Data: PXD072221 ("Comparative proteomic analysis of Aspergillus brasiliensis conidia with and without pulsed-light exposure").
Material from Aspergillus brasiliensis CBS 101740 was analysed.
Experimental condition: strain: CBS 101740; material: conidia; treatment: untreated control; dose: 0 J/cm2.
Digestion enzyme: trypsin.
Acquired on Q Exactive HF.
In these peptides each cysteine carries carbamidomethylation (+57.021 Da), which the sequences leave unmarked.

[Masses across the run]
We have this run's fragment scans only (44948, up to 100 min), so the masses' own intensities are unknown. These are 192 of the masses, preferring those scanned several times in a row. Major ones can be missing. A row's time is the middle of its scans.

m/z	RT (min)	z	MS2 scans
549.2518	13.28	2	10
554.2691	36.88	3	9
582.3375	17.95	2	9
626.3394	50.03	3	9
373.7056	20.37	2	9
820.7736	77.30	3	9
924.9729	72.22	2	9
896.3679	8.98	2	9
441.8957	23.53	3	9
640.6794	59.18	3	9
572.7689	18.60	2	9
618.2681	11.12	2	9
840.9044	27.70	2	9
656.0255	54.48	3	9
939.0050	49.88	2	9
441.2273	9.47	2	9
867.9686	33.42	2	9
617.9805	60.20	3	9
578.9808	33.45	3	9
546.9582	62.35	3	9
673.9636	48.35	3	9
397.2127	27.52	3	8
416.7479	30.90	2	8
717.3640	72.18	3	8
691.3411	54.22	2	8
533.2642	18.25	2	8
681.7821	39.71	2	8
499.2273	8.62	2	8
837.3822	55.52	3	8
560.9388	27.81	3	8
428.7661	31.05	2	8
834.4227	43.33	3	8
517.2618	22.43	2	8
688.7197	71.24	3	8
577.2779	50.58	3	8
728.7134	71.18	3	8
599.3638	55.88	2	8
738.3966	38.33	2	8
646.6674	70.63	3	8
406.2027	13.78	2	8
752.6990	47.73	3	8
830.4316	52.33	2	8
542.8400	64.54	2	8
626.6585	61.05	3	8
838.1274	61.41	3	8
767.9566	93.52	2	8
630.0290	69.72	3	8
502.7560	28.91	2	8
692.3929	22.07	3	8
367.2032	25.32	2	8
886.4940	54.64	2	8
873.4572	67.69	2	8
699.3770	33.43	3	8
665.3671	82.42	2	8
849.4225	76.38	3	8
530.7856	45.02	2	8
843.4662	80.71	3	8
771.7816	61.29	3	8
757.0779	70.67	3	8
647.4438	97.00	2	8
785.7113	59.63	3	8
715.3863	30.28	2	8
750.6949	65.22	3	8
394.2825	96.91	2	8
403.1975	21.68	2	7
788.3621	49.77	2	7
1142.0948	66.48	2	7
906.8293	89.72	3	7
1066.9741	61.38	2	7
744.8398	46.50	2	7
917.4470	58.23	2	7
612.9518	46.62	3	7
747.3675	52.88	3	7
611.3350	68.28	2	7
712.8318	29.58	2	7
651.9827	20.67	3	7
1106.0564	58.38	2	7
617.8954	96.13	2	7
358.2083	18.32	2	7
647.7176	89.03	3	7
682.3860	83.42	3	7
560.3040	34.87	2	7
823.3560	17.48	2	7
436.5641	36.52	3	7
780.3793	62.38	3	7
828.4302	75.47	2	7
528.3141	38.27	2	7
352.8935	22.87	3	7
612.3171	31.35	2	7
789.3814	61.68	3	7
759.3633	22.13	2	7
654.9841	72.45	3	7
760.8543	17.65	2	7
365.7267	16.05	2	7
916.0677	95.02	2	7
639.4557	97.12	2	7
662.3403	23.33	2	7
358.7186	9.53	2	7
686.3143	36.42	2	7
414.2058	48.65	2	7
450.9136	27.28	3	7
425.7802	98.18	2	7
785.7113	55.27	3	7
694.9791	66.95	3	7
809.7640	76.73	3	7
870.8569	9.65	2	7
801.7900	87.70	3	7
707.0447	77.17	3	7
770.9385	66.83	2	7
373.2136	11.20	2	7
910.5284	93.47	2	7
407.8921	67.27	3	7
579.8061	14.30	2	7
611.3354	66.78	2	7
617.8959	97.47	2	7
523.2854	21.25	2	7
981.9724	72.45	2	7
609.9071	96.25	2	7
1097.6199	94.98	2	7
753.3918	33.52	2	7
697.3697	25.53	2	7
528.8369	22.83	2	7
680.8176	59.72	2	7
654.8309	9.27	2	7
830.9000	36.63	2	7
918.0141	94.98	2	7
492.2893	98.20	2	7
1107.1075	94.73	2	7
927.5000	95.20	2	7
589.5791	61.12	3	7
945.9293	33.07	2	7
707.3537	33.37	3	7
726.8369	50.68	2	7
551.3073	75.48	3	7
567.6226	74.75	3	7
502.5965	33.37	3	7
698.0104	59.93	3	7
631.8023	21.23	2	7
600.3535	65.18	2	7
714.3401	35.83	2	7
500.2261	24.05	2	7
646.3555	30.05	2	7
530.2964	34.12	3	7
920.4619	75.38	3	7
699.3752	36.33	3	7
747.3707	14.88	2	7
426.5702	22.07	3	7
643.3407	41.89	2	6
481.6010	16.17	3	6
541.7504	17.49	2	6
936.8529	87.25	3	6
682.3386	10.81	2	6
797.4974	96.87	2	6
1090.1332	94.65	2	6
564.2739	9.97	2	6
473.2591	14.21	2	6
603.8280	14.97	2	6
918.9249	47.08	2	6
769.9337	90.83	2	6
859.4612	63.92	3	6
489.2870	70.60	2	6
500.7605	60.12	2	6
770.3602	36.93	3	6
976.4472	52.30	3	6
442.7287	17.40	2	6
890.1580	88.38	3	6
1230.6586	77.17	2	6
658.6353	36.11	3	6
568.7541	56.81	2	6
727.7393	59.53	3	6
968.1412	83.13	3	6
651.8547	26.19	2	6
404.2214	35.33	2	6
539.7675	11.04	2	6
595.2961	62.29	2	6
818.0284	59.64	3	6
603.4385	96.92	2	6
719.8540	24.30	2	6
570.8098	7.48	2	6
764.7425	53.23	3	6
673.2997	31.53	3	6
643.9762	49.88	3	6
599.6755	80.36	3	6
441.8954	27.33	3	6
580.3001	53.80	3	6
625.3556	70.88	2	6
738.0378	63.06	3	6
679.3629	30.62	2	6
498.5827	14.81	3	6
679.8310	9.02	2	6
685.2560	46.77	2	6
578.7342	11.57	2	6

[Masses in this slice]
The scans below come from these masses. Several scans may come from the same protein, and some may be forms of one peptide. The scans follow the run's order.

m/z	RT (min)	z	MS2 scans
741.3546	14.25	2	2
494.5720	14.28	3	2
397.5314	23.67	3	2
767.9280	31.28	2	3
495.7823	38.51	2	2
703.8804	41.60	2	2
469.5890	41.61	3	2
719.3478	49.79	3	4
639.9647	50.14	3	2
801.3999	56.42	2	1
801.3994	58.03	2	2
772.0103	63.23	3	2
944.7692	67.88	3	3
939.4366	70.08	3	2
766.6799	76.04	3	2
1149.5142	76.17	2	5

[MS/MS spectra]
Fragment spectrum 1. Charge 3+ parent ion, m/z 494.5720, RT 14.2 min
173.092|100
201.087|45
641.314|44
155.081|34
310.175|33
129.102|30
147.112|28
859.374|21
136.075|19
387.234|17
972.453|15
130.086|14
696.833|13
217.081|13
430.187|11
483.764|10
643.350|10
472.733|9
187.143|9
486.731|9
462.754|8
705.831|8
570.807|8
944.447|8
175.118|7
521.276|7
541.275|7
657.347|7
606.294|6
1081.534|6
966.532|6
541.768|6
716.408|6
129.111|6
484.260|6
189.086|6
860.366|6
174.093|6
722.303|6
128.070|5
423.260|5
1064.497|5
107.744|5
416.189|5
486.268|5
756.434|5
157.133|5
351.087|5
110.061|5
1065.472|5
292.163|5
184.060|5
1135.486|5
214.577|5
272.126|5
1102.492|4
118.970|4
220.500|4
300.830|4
Leading candidate: AEAEDSYRHIYK
Assignment confidence: confident, 99%
Protein: Nephrocystin 3-like N-terminal domain-containing protein (ASPBRDRAFT_162737, A0A1L9U5M6)
Peak identities:
- y1 +K, 147.112
- y2 +Y, 310.175
- y3 +I, 423.260
- y5 +RH, 716.408
- y7 +SY, 966.532
- y7++, 483.764
- y8 +D, 1081.534
- y8++, 541.275
- y10++ +AE, 641.314
- y11++ +E, 705.831
- b2 +AE, 201.087
- b3 +A, 272.126
- y1-H2O, 129.102
- y1-NH3, 130.086
- y2-H2O, 292.163
- y8-NH3, 1064.497
- y11-H2O++, 696.833
- a2, 173.092
- imm. Y, 136.075
- a2 isotope, 174.093

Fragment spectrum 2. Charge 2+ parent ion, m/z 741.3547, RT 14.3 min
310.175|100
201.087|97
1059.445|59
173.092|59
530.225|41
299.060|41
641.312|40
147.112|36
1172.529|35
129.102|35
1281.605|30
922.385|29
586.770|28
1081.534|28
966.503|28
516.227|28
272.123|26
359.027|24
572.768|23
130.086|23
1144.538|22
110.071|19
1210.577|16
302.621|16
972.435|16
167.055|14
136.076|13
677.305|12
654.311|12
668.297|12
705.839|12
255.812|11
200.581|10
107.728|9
Same neutral mass as scan 1, at another charge and at about the same time. The peaks in common include scan 1's b2, b3, y1, y2, y8, y10++ and y11++.
Leading candidate: AEAEDSYRHIYK
Assignment confidence: confident, 98%
Protein: Nephrocystin 3-like N-terminal domain-containing protein (ASPBRDRAFT_162737, A0A1L9U5M6)
Peak identities:
- y1 +K, 147.112
- y2 +Y, 310.175
- y7, 966.503
- y8 +D, 1081.534
- y9 +E, 1210.577
- y10 +A, 1281.605
- y10++, 641.312
- y11++ +E, 705.839
- b2 +AE, 201.087
- b3 +A, 272.123
- b8, 922.385
- b9 +H, 1059.445
- b9++, 530.225
- b10 +I, 1172.529
- b10++, 586.770
- b11++ +Y, 668.297
- y1-H2O, 129.102
- y1-NH3, 130.086
- a2, 173.092
- a10, 1144.538
- imm. H, 110.071
- imm. Y, 136.076

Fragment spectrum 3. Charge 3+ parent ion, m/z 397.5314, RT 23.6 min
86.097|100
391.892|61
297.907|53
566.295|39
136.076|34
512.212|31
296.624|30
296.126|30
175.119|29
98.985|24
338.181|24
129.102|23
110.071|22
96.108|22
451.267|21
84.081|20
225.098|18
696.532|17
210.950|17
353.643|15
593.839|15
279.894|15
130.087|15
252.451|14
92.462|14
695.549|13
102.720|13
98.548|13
Leading candidate: HSSEAIDLYR
Assignment confidence: confident, 99%
Protein: Nephrocystin 3-like N-terminal domain-containing protein (ASPBRDRAFT_162737, A0A1L9U5M6)
Peak identities:
- y1 +R, 175.119
- y2 +Y, 338.181
- y3 +L, 451.267
- y4 +D, 566.295
- b2 +HS, 225.098
- b5 +SEA, 512.212
- imm. L/I, 86.097
- imm. H, 110.071
- imm. Y, 136.076

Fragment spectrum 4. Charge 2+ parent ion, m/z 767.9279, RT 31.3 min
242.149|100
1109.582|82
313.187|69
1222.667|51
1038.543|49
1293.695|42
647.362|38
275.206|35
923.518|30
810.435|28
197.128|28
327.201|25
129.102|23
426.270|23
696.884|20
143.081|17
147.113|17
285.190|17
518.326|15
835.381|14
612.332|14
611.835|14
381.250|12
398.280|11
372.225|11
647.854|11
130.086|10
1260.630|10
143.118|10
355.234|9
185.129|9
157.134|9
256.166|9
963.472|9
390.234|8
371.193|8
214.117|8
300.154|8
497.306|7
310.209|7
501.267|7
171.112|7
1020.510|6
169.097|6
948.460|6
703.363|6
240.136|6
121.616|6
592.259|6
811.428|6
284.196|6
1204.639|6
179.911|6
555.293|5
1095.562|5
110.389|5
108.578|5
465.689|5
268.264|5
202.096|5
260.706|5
Leading candidate: AAVALADLYEKDKK
Assignment confidence: confident, 99%
Protein: Nephrocystin 3-like N-terminal domain-containing protein (ASPBRDRAFT_162737, A0A1L9U5M6)
Peak identities:
- y1 +K, 147.113
- y2 +K, 275.206
- y3 +D, 390.234
- y4 +K, 518.326
- y5 +E, 647.362
- y6 +Y, 810.435
- y7 +L, 923.518
- y8 +D, 1038.543
- y9 +A, 1109.582
- y9++, 555.293
- y10 +L, 1222.667
- y10++, 611.835
- y11 +A, 1293.695
- y12++ +V, 696.884
- b2 +AA, 143.081
- b3 +V, 242.149
- b4 +A, 313.187
- b5 +L, 426.270
- b6 +A, 497.306
- b7 +D, 612.332
- b12, 1260.630
- y1-H2O, 129.102
- y1-NH3, 130.086
- y3-H2O, 372.225
- y10-H2O, 1204.639
- a4, 285.190
- int(AV-CO), 143.118
- int(AL-CO), 157.134
- int(AV), 171.112
- int(AL), 185.129
- int(ALA), 256.166
- int(VAL), 284.196
- int(LAD), 300.154
- int(AVAL), 355.234
- int(ALAD), 371.193
- int(EKDK), 501.267

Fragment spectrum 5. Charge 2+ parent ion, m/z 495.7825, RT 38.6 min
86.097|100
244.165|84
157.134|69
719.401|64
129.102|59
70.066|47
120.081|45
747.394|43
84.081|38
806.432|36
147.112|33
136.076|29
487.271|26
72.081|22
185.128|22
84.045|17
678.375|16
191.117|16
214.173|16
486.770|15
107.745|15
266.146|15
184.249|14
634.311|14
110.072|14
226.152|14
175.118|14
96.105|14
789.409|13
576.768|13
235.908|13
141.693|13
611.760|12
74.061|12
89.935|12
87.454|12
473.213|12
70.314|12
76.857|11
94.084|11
Leading candidate: ALQEGLLPK plus a sodium ion in place of a proton (+21.982 Da), site not determined
Assignment confidence: fairly confident, 90%
Protein: Nephrocystin 3-like N-terminal domain-containing protein (ASPBRDRAFT_162737, A0A1L9U5M6)
Peak identities:
- y1 +K, 147.112
- y2 +P, 244.165
- y6, 678.375
- y7 +Q, 806.432
- b2 +AL, 185.128
- b6, 634.311
- b7 +L, 747.394
- y1-H2O, 129.102
- y2-H2O, 226.152
- y7-NH3, 789.409
- a2, 157.134
- a7, 719.401
- prec-H2O++, 486.770
- prec-NH3++, 487.271
- imm. P, 70.066
- imm. Q-NH3, 84.045
- imm. K-NH3, 84.081
- imm. L/I, 86.097

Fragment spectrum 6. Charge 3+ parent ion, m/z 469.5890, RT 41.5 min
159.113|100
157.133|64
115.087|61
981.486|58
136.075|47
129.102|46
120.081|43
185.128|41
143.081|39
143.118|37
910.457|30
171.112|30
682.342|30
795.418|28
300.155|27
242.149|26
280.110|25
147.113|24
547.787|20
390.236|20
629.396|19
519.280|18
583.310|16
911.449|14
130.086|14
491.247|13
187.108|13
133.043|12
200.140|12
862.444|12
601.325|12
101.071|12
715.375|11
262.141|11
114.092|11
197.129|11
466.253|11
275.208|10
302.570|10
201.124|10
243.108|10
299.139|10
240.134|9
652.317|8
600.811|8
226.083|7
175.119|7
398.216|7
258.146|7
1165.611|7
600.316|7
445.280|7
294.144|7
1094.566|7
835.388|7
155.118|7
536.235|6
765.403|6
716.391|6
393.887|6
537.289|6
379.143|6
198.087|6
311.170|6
Compared with scan 4, the neutral mass is about 128.10 Da lighter. Recurring here: scan 4's b2, b3 and y1. Moved by the same mass: scan 4's y3 to 262.141 (y2 here), y4 to 390.236 (y3 here), y6 to 682.342 (y5 here), y7 to 795.418 (y6 here), y8 to 910.457 (y7 here).
Leading candidate: AAVALADLYEKDK
Assignment confidence: confident, 99%
Protein: Nephrocystin 3-like N-terminal domain-containing protein (ASPBRDRAFT_162737, A0A1L9U5M6)
Peak identities:
- y1 +K, 147.113
- y2 +D, 262.141
- y3 +K, 390.236
- y4 +E, 519.280
- y5 +Y, 682.342
- y6 +L, 795.418
- y6++, 398.216
- y7 +D, 910.457
- y8 +A, 981.486
- y8++, 491.247
- y9 +L, 1094.566
- y9++, 547.787
- y10 +A, 1165.611
- y10++, 583.310
- b2 +AA, 143.081
- b3 +V, 242.149
- y1-H2O, 129.102
- y1-NH3, 130.086
- y3-NH3++, 187.108
- a2, 115.087
- int(AV-CO), 143.118
- int(AL-CO), 157.133
- int(AV), 171.112
- int(AL), 185.128
- int(EK-H2O), 240.134
- int(EK), 258.146
- int(LAD), 300.155
- int(YEKD), 536.235
- imm. Y, 136.075

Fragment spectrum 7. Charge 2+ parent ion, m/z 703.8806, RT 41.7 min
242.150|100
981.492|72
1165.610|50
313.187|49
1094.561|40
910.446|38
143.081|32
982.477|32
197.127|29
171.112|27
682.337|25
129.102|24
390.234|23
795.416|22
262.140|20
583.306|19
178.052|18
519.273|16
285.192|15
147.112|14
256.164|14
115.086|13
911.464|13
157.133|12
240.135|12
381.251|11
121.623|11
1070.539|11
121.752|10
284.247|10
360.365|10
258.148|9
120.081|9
Same neutral mass as scan 6, in a different charge state and at about the same time. Recurring here: that scan's y4, y5, y6, y7, y8, y9, y10 and y10++.
Leading candidate: AAVALADLYEKDK
Assignment confidence: confident, 99%
Protein: Nephrocystin 3-like N-terminal domain-containing protein (ASPBRDRAFT_162737, A0A1L9U5M6)
Peak identities:
- y1 +K, 147.112
- y2 +D, 262.140
- y3 +K, 390.234
- y4 +E, 519.273
- y5 +Y, 682.337
- y6 +L, 795.416
- y7 +D, 910.446
- y8 +A, 981.492
- y9 +L, 1094.561
- y10 +A, 1165.610
- y10++, 583.306
- b2 +AA, 143.081
- b3 +V, 242.150
- b4 +A, 313.187
- y1-H2O, 129.102
- a2, 115.086
- a4, 285.192
- int(AV), 171.112
- int(ALA), 256.164

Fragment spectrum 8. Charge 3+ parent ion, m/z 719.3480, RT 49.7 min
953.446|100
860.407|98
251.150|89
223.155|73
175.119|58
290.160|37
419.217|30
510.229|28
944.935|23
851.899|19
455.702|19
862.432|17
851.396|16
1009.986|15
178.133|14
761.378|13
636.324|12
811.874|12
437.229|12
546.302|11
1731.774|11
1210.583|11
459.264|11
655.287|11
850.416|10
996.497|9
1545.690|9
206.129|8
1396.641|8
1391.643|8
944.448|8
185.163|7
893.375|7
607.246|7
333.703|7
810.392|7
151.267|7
Leading candidate: HLWPTLVHFDERDGYDR
Assignment confidence: confident, 99%
Protein: Nephrocystin 3-like N-terminal domain-containing protein (ASPBRDRAFT_162737, A0A1L9U5M6)
Peak identities:
- y1 +R, 175.119
- y4 +GYD, 510.229
- y7++ +ERD, 455.702
- y13++, 811.874
- y14++ +P, 860.407
- y15++ +W, 953.446
- y16++ +L, 1009.986
- b2 +HL, 251.150
- b3 +W, 437.229
- y5-H2O, 607.246
- y7-NH3, 893.375
- y14-H2O++, 851.396
- y14-NH3++, 851.899
- y15-H2O++, 944.448
- y15-NH3++, 944.935
- b3-H2O, 419.217
- a2, 223.155

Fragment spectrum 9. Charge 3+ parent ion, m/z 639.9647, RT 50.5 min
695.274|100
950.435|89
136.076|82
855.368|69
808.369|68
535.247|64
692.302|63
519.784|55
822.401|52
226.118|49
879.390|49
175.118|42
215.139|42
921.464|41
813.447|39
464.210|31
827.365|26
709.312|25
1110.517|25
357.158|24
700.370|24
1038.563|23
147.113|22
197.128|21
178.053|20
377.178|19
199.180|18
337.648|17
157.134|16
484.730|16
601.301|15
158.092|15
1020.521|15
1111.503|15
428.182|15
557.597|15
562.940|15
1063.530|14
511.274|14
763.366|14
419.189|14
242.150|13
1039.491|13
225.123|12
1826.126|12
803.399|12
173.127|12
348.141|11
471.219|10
Leading candidate: TRDATM[Oxidation]YLAALCASSDR
Assignment confidence: confident, 99%
Protein: Nephrocystin 3-like N-terminal domain-containing protein (ASPBRDRAFT_162737, A0A1L9U5M6)
Peak identities:
- y1 +R, 175.118
- y3 +SD, 377.178
- y4 +S, 464.210
- y5 +A, 535.247
- y6 +C, 695.274
- y6++, 348.141
- y7 +L, 808.369
- y8 +A, 879.390
- y9 +A, 950.435
- y10 +L, 1063.530
- b6, 692.302
- b7 +Y, 855.368
- b7++, 428.182
- b8++ +L, 484.730
- b9 +A, 1039.491
- b10 +A, 1110.517
- y1-NH3, 158.092
- b6-H2O++, 337.648
- b7-H2O++, 419.189
- a7, 827.365
- imm. Y, 136.076
Likely interfering peptide: EIPQIVYYQK, 2+, precursor 640.85. Ions: y1 147.113, y4 601.301, y5 700.370, y6 813.447, y8 1038.563

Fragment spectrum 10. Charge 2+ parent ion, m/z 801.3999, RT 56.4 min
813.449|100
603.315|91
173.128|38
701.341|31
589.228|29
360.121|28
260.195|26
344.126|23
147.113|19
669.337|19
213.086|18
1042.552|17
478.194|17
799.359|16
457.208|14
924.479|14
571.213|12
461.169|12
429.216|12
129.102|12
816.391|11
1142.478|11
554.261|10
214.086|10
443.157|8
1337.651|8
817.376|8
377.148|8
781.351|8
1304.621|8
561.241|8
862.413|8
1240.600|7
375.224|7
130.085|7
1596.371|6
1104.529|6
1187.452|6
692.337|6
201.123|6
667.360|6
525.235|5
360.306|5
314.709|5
Leading candidate: SLPDM[Oxidation]TQPLPMDIK
Assignment confidence: confident, 99%
Protein: Nephrocystin 3-like N-terminal domain-containing protein (ASPBRDRAFT_162737, A0A1L9U5M6)
Peak identities:
- y1 +K, 147.113
- y2 +I, 260.195
- y3 +D, 375.224
- y5 +PM, 603.315
- y7 +PL, 813.449
- y9 +TQ, 1042.552
- y11 +DM[Oxidation], 1304.621
- y12++ +P, 701.341
- b2 +SL, 201.123
- y1-H2O, 129.102
- y1-NH3, 130.085
- y8-NH3, 924.479
- y12-CH4SO++, 669.337
- y12-H2O++, 692.337
- a2, 173.128
- int(PD), 213.086
- int(PMD), 344.126
- int(PDM[Oxidation]), 360.121
- int(M[Oxidation]TQ), 377.148
- int(LPMD), 457.208
- int(PDM[Oxidation]T), 461.169
- int(PLPMD), 554.261
- int(PDM[Oxidation]TQ), 589.228

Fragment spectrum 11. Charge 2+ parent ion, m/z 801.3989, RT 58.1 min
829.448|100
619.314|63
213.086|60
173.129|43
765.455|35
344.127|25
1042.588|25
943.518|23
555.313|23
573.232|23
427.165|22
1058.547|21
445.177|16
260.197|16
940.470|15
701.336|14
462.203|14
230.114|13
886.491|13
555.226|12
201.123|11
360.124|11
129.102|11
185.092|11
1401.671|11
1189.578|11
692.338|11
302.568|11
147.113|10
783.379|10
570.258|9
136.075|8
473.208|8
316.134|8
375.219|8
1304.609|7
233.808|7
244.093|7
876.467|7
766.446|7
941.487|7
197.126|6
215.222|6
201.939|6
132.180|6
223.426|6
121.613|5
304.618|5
Same precursor as scan 10, but 2 min later. A modification may sit on another residue here, which would move the fragments between the two sites. Recurring here: that scan's b2, y1, y2, y3, y11 and y12++.
Leading candidate: SLPDMTQPLPM[Oxidation]DIK
Assignment confidence: confident, 99%
Protein: Nephrocystin 3-like N-terminal domain-containing protein (ASPBRDRAFT_162737, A0A1L9U5M6)
Peak identities:
- y1 +K, 147.113
- y2 +I, 260.197
- y3 +D, 375.219
- y5 +PM[Oxidation], 619.314
- y7 +PL, 829.448
- y9 +TQ, 1058.547
- y10 +M, 1189.578
- y11 +D, 1304.609
- y12 +P, 1401.671
- y12++, 701.336
- b2 +SL, 201.123
- y1-H2O, 129.102
- y5-CH4SO, 555.313
- y8-NH3, 940.470
- y12-H2O++, 692.338
- a2, 173.129
- int(PD-CO), 185.092
- int(PD), 213.086
- int(TQ), 230.114
- int(PDM), 344.127
- int(PM[Oxidation]D), 360.124
- int(PDMT), 445.177
- int(LPM[Oxidation]D), 473.208
- int(PLPM[Oxidation]D), 570.258
- int(PDMTQ), 573.232
Likely interfering peptide: AGDESVVGPTTELLGR, 2+, precursor 800.91. Ions: b3 244.093, y8 886.491, y9 943.518, y10 1042.588

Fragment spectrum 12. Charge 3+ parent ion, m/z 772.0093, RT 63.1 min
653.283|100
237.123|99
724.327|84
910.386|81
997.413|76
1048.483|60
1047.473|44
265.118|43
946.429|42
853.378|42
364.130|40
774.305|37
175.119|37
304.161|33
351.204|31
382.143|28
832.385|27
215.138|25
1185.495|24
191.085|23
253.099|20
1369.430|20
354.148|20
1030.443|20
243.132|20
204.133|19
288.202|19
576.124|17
Leading candidate: TYAGYM[Oxidation]AILESTSGEAGYEER
Assignment confidence: confident, 99%
Protein: Nephrocystin 3-like N-terminal domain-containing protein (ASPBRDRAFT_162737, A0A1L9U5M6)
Peak identities:
- y1 +R, 175.119
- y2 +E, 304.161
- y5 +GYE, 653.283
- y6 +A, 724.327
- y7 +E, 853.378
- y8 +G, 910.386
- y9 +S, 997.413
- y11 +ST, 1185.495
- b2 +TY, 265.118
- b7, 774.305
- y6-NH3++, 354.148
- a2, 237.123
- int(LE-CO), 215.138
- int(LE), 243.132
- int(YM[Oxidation]A), 382.143

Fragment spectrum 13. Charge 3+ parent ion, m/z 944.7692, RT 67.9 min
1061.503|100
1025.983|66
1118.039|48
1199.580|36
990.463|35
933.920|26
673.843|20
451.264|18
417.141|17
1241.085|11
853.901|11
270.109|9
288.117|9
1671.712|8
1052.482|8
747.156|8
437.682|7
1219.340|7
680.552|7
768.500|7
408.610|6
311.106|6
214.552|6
Leading candidate: DATM[Oxidation]YLAALCASSDRHSSEAIDLYR
Assignment confidence: fairly confident, 90%
Protein: Nephrocystin 3-like N-terminal domain-containing protein (ASPBRDRAFT_162737, A0A1L9U5M6)
Peak identities:
- y3 +LYR, 451.264
- y11++, 673.843
- y15++, 853.901
- y17++ +LC, 990.463
- y18++ +A, 1025.983
- y19++ +A, 1061.503
- y20++ +L, 1118.039
- y21++ +Y, 1199.580
- b3 +DAT, 288.117
- b17++, 933.920
- y19-H2O++, 1052.482
- b3-H2O, 270.109
- b4-H2O, 417.141
- int(M[Oxidation]Y), 311.106

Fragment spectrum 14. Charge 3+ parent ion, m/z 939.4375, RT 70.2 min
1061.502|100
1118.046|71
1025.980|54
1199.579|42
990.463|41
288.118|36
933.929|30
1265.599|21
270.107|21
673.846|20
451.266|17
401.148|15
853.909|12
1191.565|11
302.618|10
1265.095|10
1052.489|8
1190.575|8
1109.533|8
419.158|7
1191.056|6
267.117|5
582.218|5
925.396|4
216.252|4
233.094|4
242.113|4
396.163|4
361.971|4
Against scan 13, the neutral mass is about 16.00 Da lighter. The peaks in common include that scan's y3, y11++, y15++, y17++, y18++, y19++, y20++ and y21++.
Leading candidate: DATMYLAALCASSDRHSSEAIDLYR
Assignment confidence: fairly confident, 90%
Protein: Nephrocystin 3-like N-terminal domain-containing protein (ASPBRDRAFT_162737, A0A1L9U5M6)
Peak identities:
- y3 +LYR, 451.266
- y10, 1190.575
- y11++ +R, 673.846
- y15++, 853.909
- y16++ +C, 933.929
- y17++ +L, 990.463
- y18++ +A, 1025.980
- y19++ +A, 1061.502
- y20++ +L, 1118.046
- y21++ +Y, 1199.579
- y22++ +M, 1265.095
- b3 +DAT, 288.118
- b4 +M, 419.158
- b5 +Y, 582.218
- y16-NH3++, 925.396
- y19-H2O++, 1052.489
- y20-NH3++, 1109.533
- y21-NH3++, 1191.056
- b3-H2O, 270.107
- b4-H2O, 401.148
- int(TM), 233.094
- y21-NH3++ isotope, 1191.565
- y22++ isotope, 1265.599

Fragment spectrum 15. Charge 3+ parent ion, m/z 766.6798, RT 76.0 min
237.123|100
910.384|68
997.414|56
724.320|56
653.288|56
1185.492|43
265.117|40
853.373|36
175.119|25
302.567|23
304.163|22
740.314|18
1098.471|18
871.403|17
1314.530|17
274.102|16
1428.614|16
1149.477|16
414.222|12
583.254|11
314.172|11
Against scan 12, the neutral mass is about 15.99 Da lighter. Recurring here: that scan's y1, y2, y5, y6, y7, y8, y9 and y11.
Leading candidate: TYAGYMAILESTSGEAGYEER
Assignment confidence: confident, 99%
Protein: Nephrocystin 3-like N-terminal domain-containing protein (ASPBRDRAFT_162737, A0A1L9U5M6)
Peak identities:
- y1 +R, 175.119
- y2 +E, 304.163
- y5 +GYE, 653.288
- y6 +A, 724.320
- y7 +E, 853.373
- y8 +G, 910.384
- y9 +S, 997.414
- y10 +T, 1098.471
- y11 +S, 1185.492
- y12 +E, 1314.530
- b2 +TY, 265.117
- b8, 871.403
- b7-H2O, 740.314
- a2, 237.123
- int(SGE), 274.102

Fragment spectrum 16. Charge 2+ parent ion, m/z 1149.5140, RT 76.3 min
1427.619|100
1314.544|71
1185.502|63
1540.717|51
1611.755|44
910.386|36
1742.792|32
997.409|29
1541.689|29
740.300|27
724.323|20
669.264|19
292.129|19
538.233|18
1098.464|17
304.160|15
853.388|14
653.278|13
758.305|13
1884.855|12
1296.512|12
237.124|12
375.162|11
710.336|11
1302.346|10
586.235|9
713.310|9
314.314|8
Same neutral mass as scan 15, at another charge and at about the same time. Shared peaks include scan 15's y2, y5, y6, y8, y9, y10, y11 and y12.
Leading candidate: TYAGYMAILESTSGEAGYEER
Assignment confidence: confident, 99%
Protein: Nephrocystin 3-like N-terminal domain-containing protein (ASPBRDRAFT_162737, A0A1L9U5M6)
Peak identities:
- y2 +ER, 304.160
- y5 +GYE, 653.278
- y6 +A, 724.323
- y8 +GE, 910.386
- y9 +S, 997.409
- y10 +T, 1098.464
- y11 +S, 1185.502
- y12 +E, 1314.544
- y13 +L, 1427.619
- y14 +I, 1540.717
- y15 +A, 1611.755
- y16 +M, 1742.792
- b7, 758.305
- y12-H2O, 1296.512
- b4-H2O, 375.162
- b5-H2O, 538.233
- b6-H2O, 669.264
- b7-H2O, 740.300
- b8-H2O, 853.388
- a2, 237.124
- int(YAG), 292.129

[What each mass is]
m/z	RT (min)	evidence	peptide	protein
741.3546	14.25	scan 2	AEAEDSYRHIYK	Nephrocystin 3-like N-terminal domain-containing protein (A0A1L9U5M6)
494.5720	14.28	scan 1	AEAEDSYRHIYK	Nephrocystin 3-like N-terminal domain-containing protein (A0A1L9U5M6)
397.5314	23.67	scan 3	HSSEAIDLYR	Nephrocystin 3-like N-terminal domain-containing protein (A0A1L9U5M6)
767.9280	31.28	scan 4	AAVALADLYEKDKK	Nephrocystin 3-like N-terminal domain-containing protein (A0A1L9U5M6)
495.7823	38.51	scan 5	ALQEGLLPK, carrying a sodium ion in place of a proton (+21.982 Da) at an undetermined site	Nephrocystin 3-like N-terminal domain-containing protein (A0A1L9U5M6)
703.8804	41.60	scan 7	AAVALADLYEKDK	Nephrocystin 3-like N-terminal domain-containing protein (A0A1L9U5M6)
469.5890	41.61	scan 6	AAVALADLYEKDK	Nephrocystin 3-like N-terminal domain-containing protein (A0A1L9U5M6)
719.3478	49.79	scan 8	HLWPTLVHFDERDGYDR	Nephrocystin 3-like N-terminal domain-containing protein (A0A1L9U5M6)
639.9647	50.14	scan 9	TRDATM[Oxidation]YLAALCASSDR	Nephrocystin 3-like N-terminal domain-containing protein (A0A1L9U5M6)
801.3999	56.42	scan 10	SLPDM[Oxidation]TQPLPMDIK	Nephrocystin 3-like N-terminal domain-containing protein (A0A1L9U5M6)
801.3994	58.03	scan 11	SLPDMTQPLPM[Oxidation]DIK	Nephrocystin 3-like N-terminal domain-containing protein (A0A1L9U5M6)
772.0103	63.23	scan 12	TYAGYM[Oxidation]AILESTSGEAGYEER	Nephrocystin 3-like N-terminal domain-containing protein (A0A1L9U5M6)
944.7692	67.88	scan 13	DATM[Oxidation]YLAALCASSDRHSSEAIDLYR	Nephrocystin 3-like N-terminal domain-containing protein (A0A1L9U5M6)
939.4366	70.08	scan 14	DATMYLAALCASSDRHSSEAIDLYR	Nephrocystin 3-like N-terminal domain-containing protein (A0A1L9U5M6)
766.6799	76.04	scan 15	TYAGYMAILESTSGEAGYEER	Nephrocystin 3-like N-terminal domain-containing protein (A0A1L9U5M6)
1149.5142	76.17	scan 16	TYAGYMAILESTSGEAGYEER	Nephrocystin 3-like N-terminal domain-containing protein (A0A1L9U5M6)

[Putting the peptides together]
- Scans 1, 2, 3, 4, 5, 6, 7, 8, 9, 10, 11, 12, 13, 14, 15 and 16: 10 peptides of Nephrocystin 3-like N-terminal domain-containing protein (ASPBRDRAFT_162737, A0A1L9U5M6). These scans cover residues 1256-1267, 1282-1295, 1305-1351, 1373-1399 and 1416-1429 of its 2001 residues.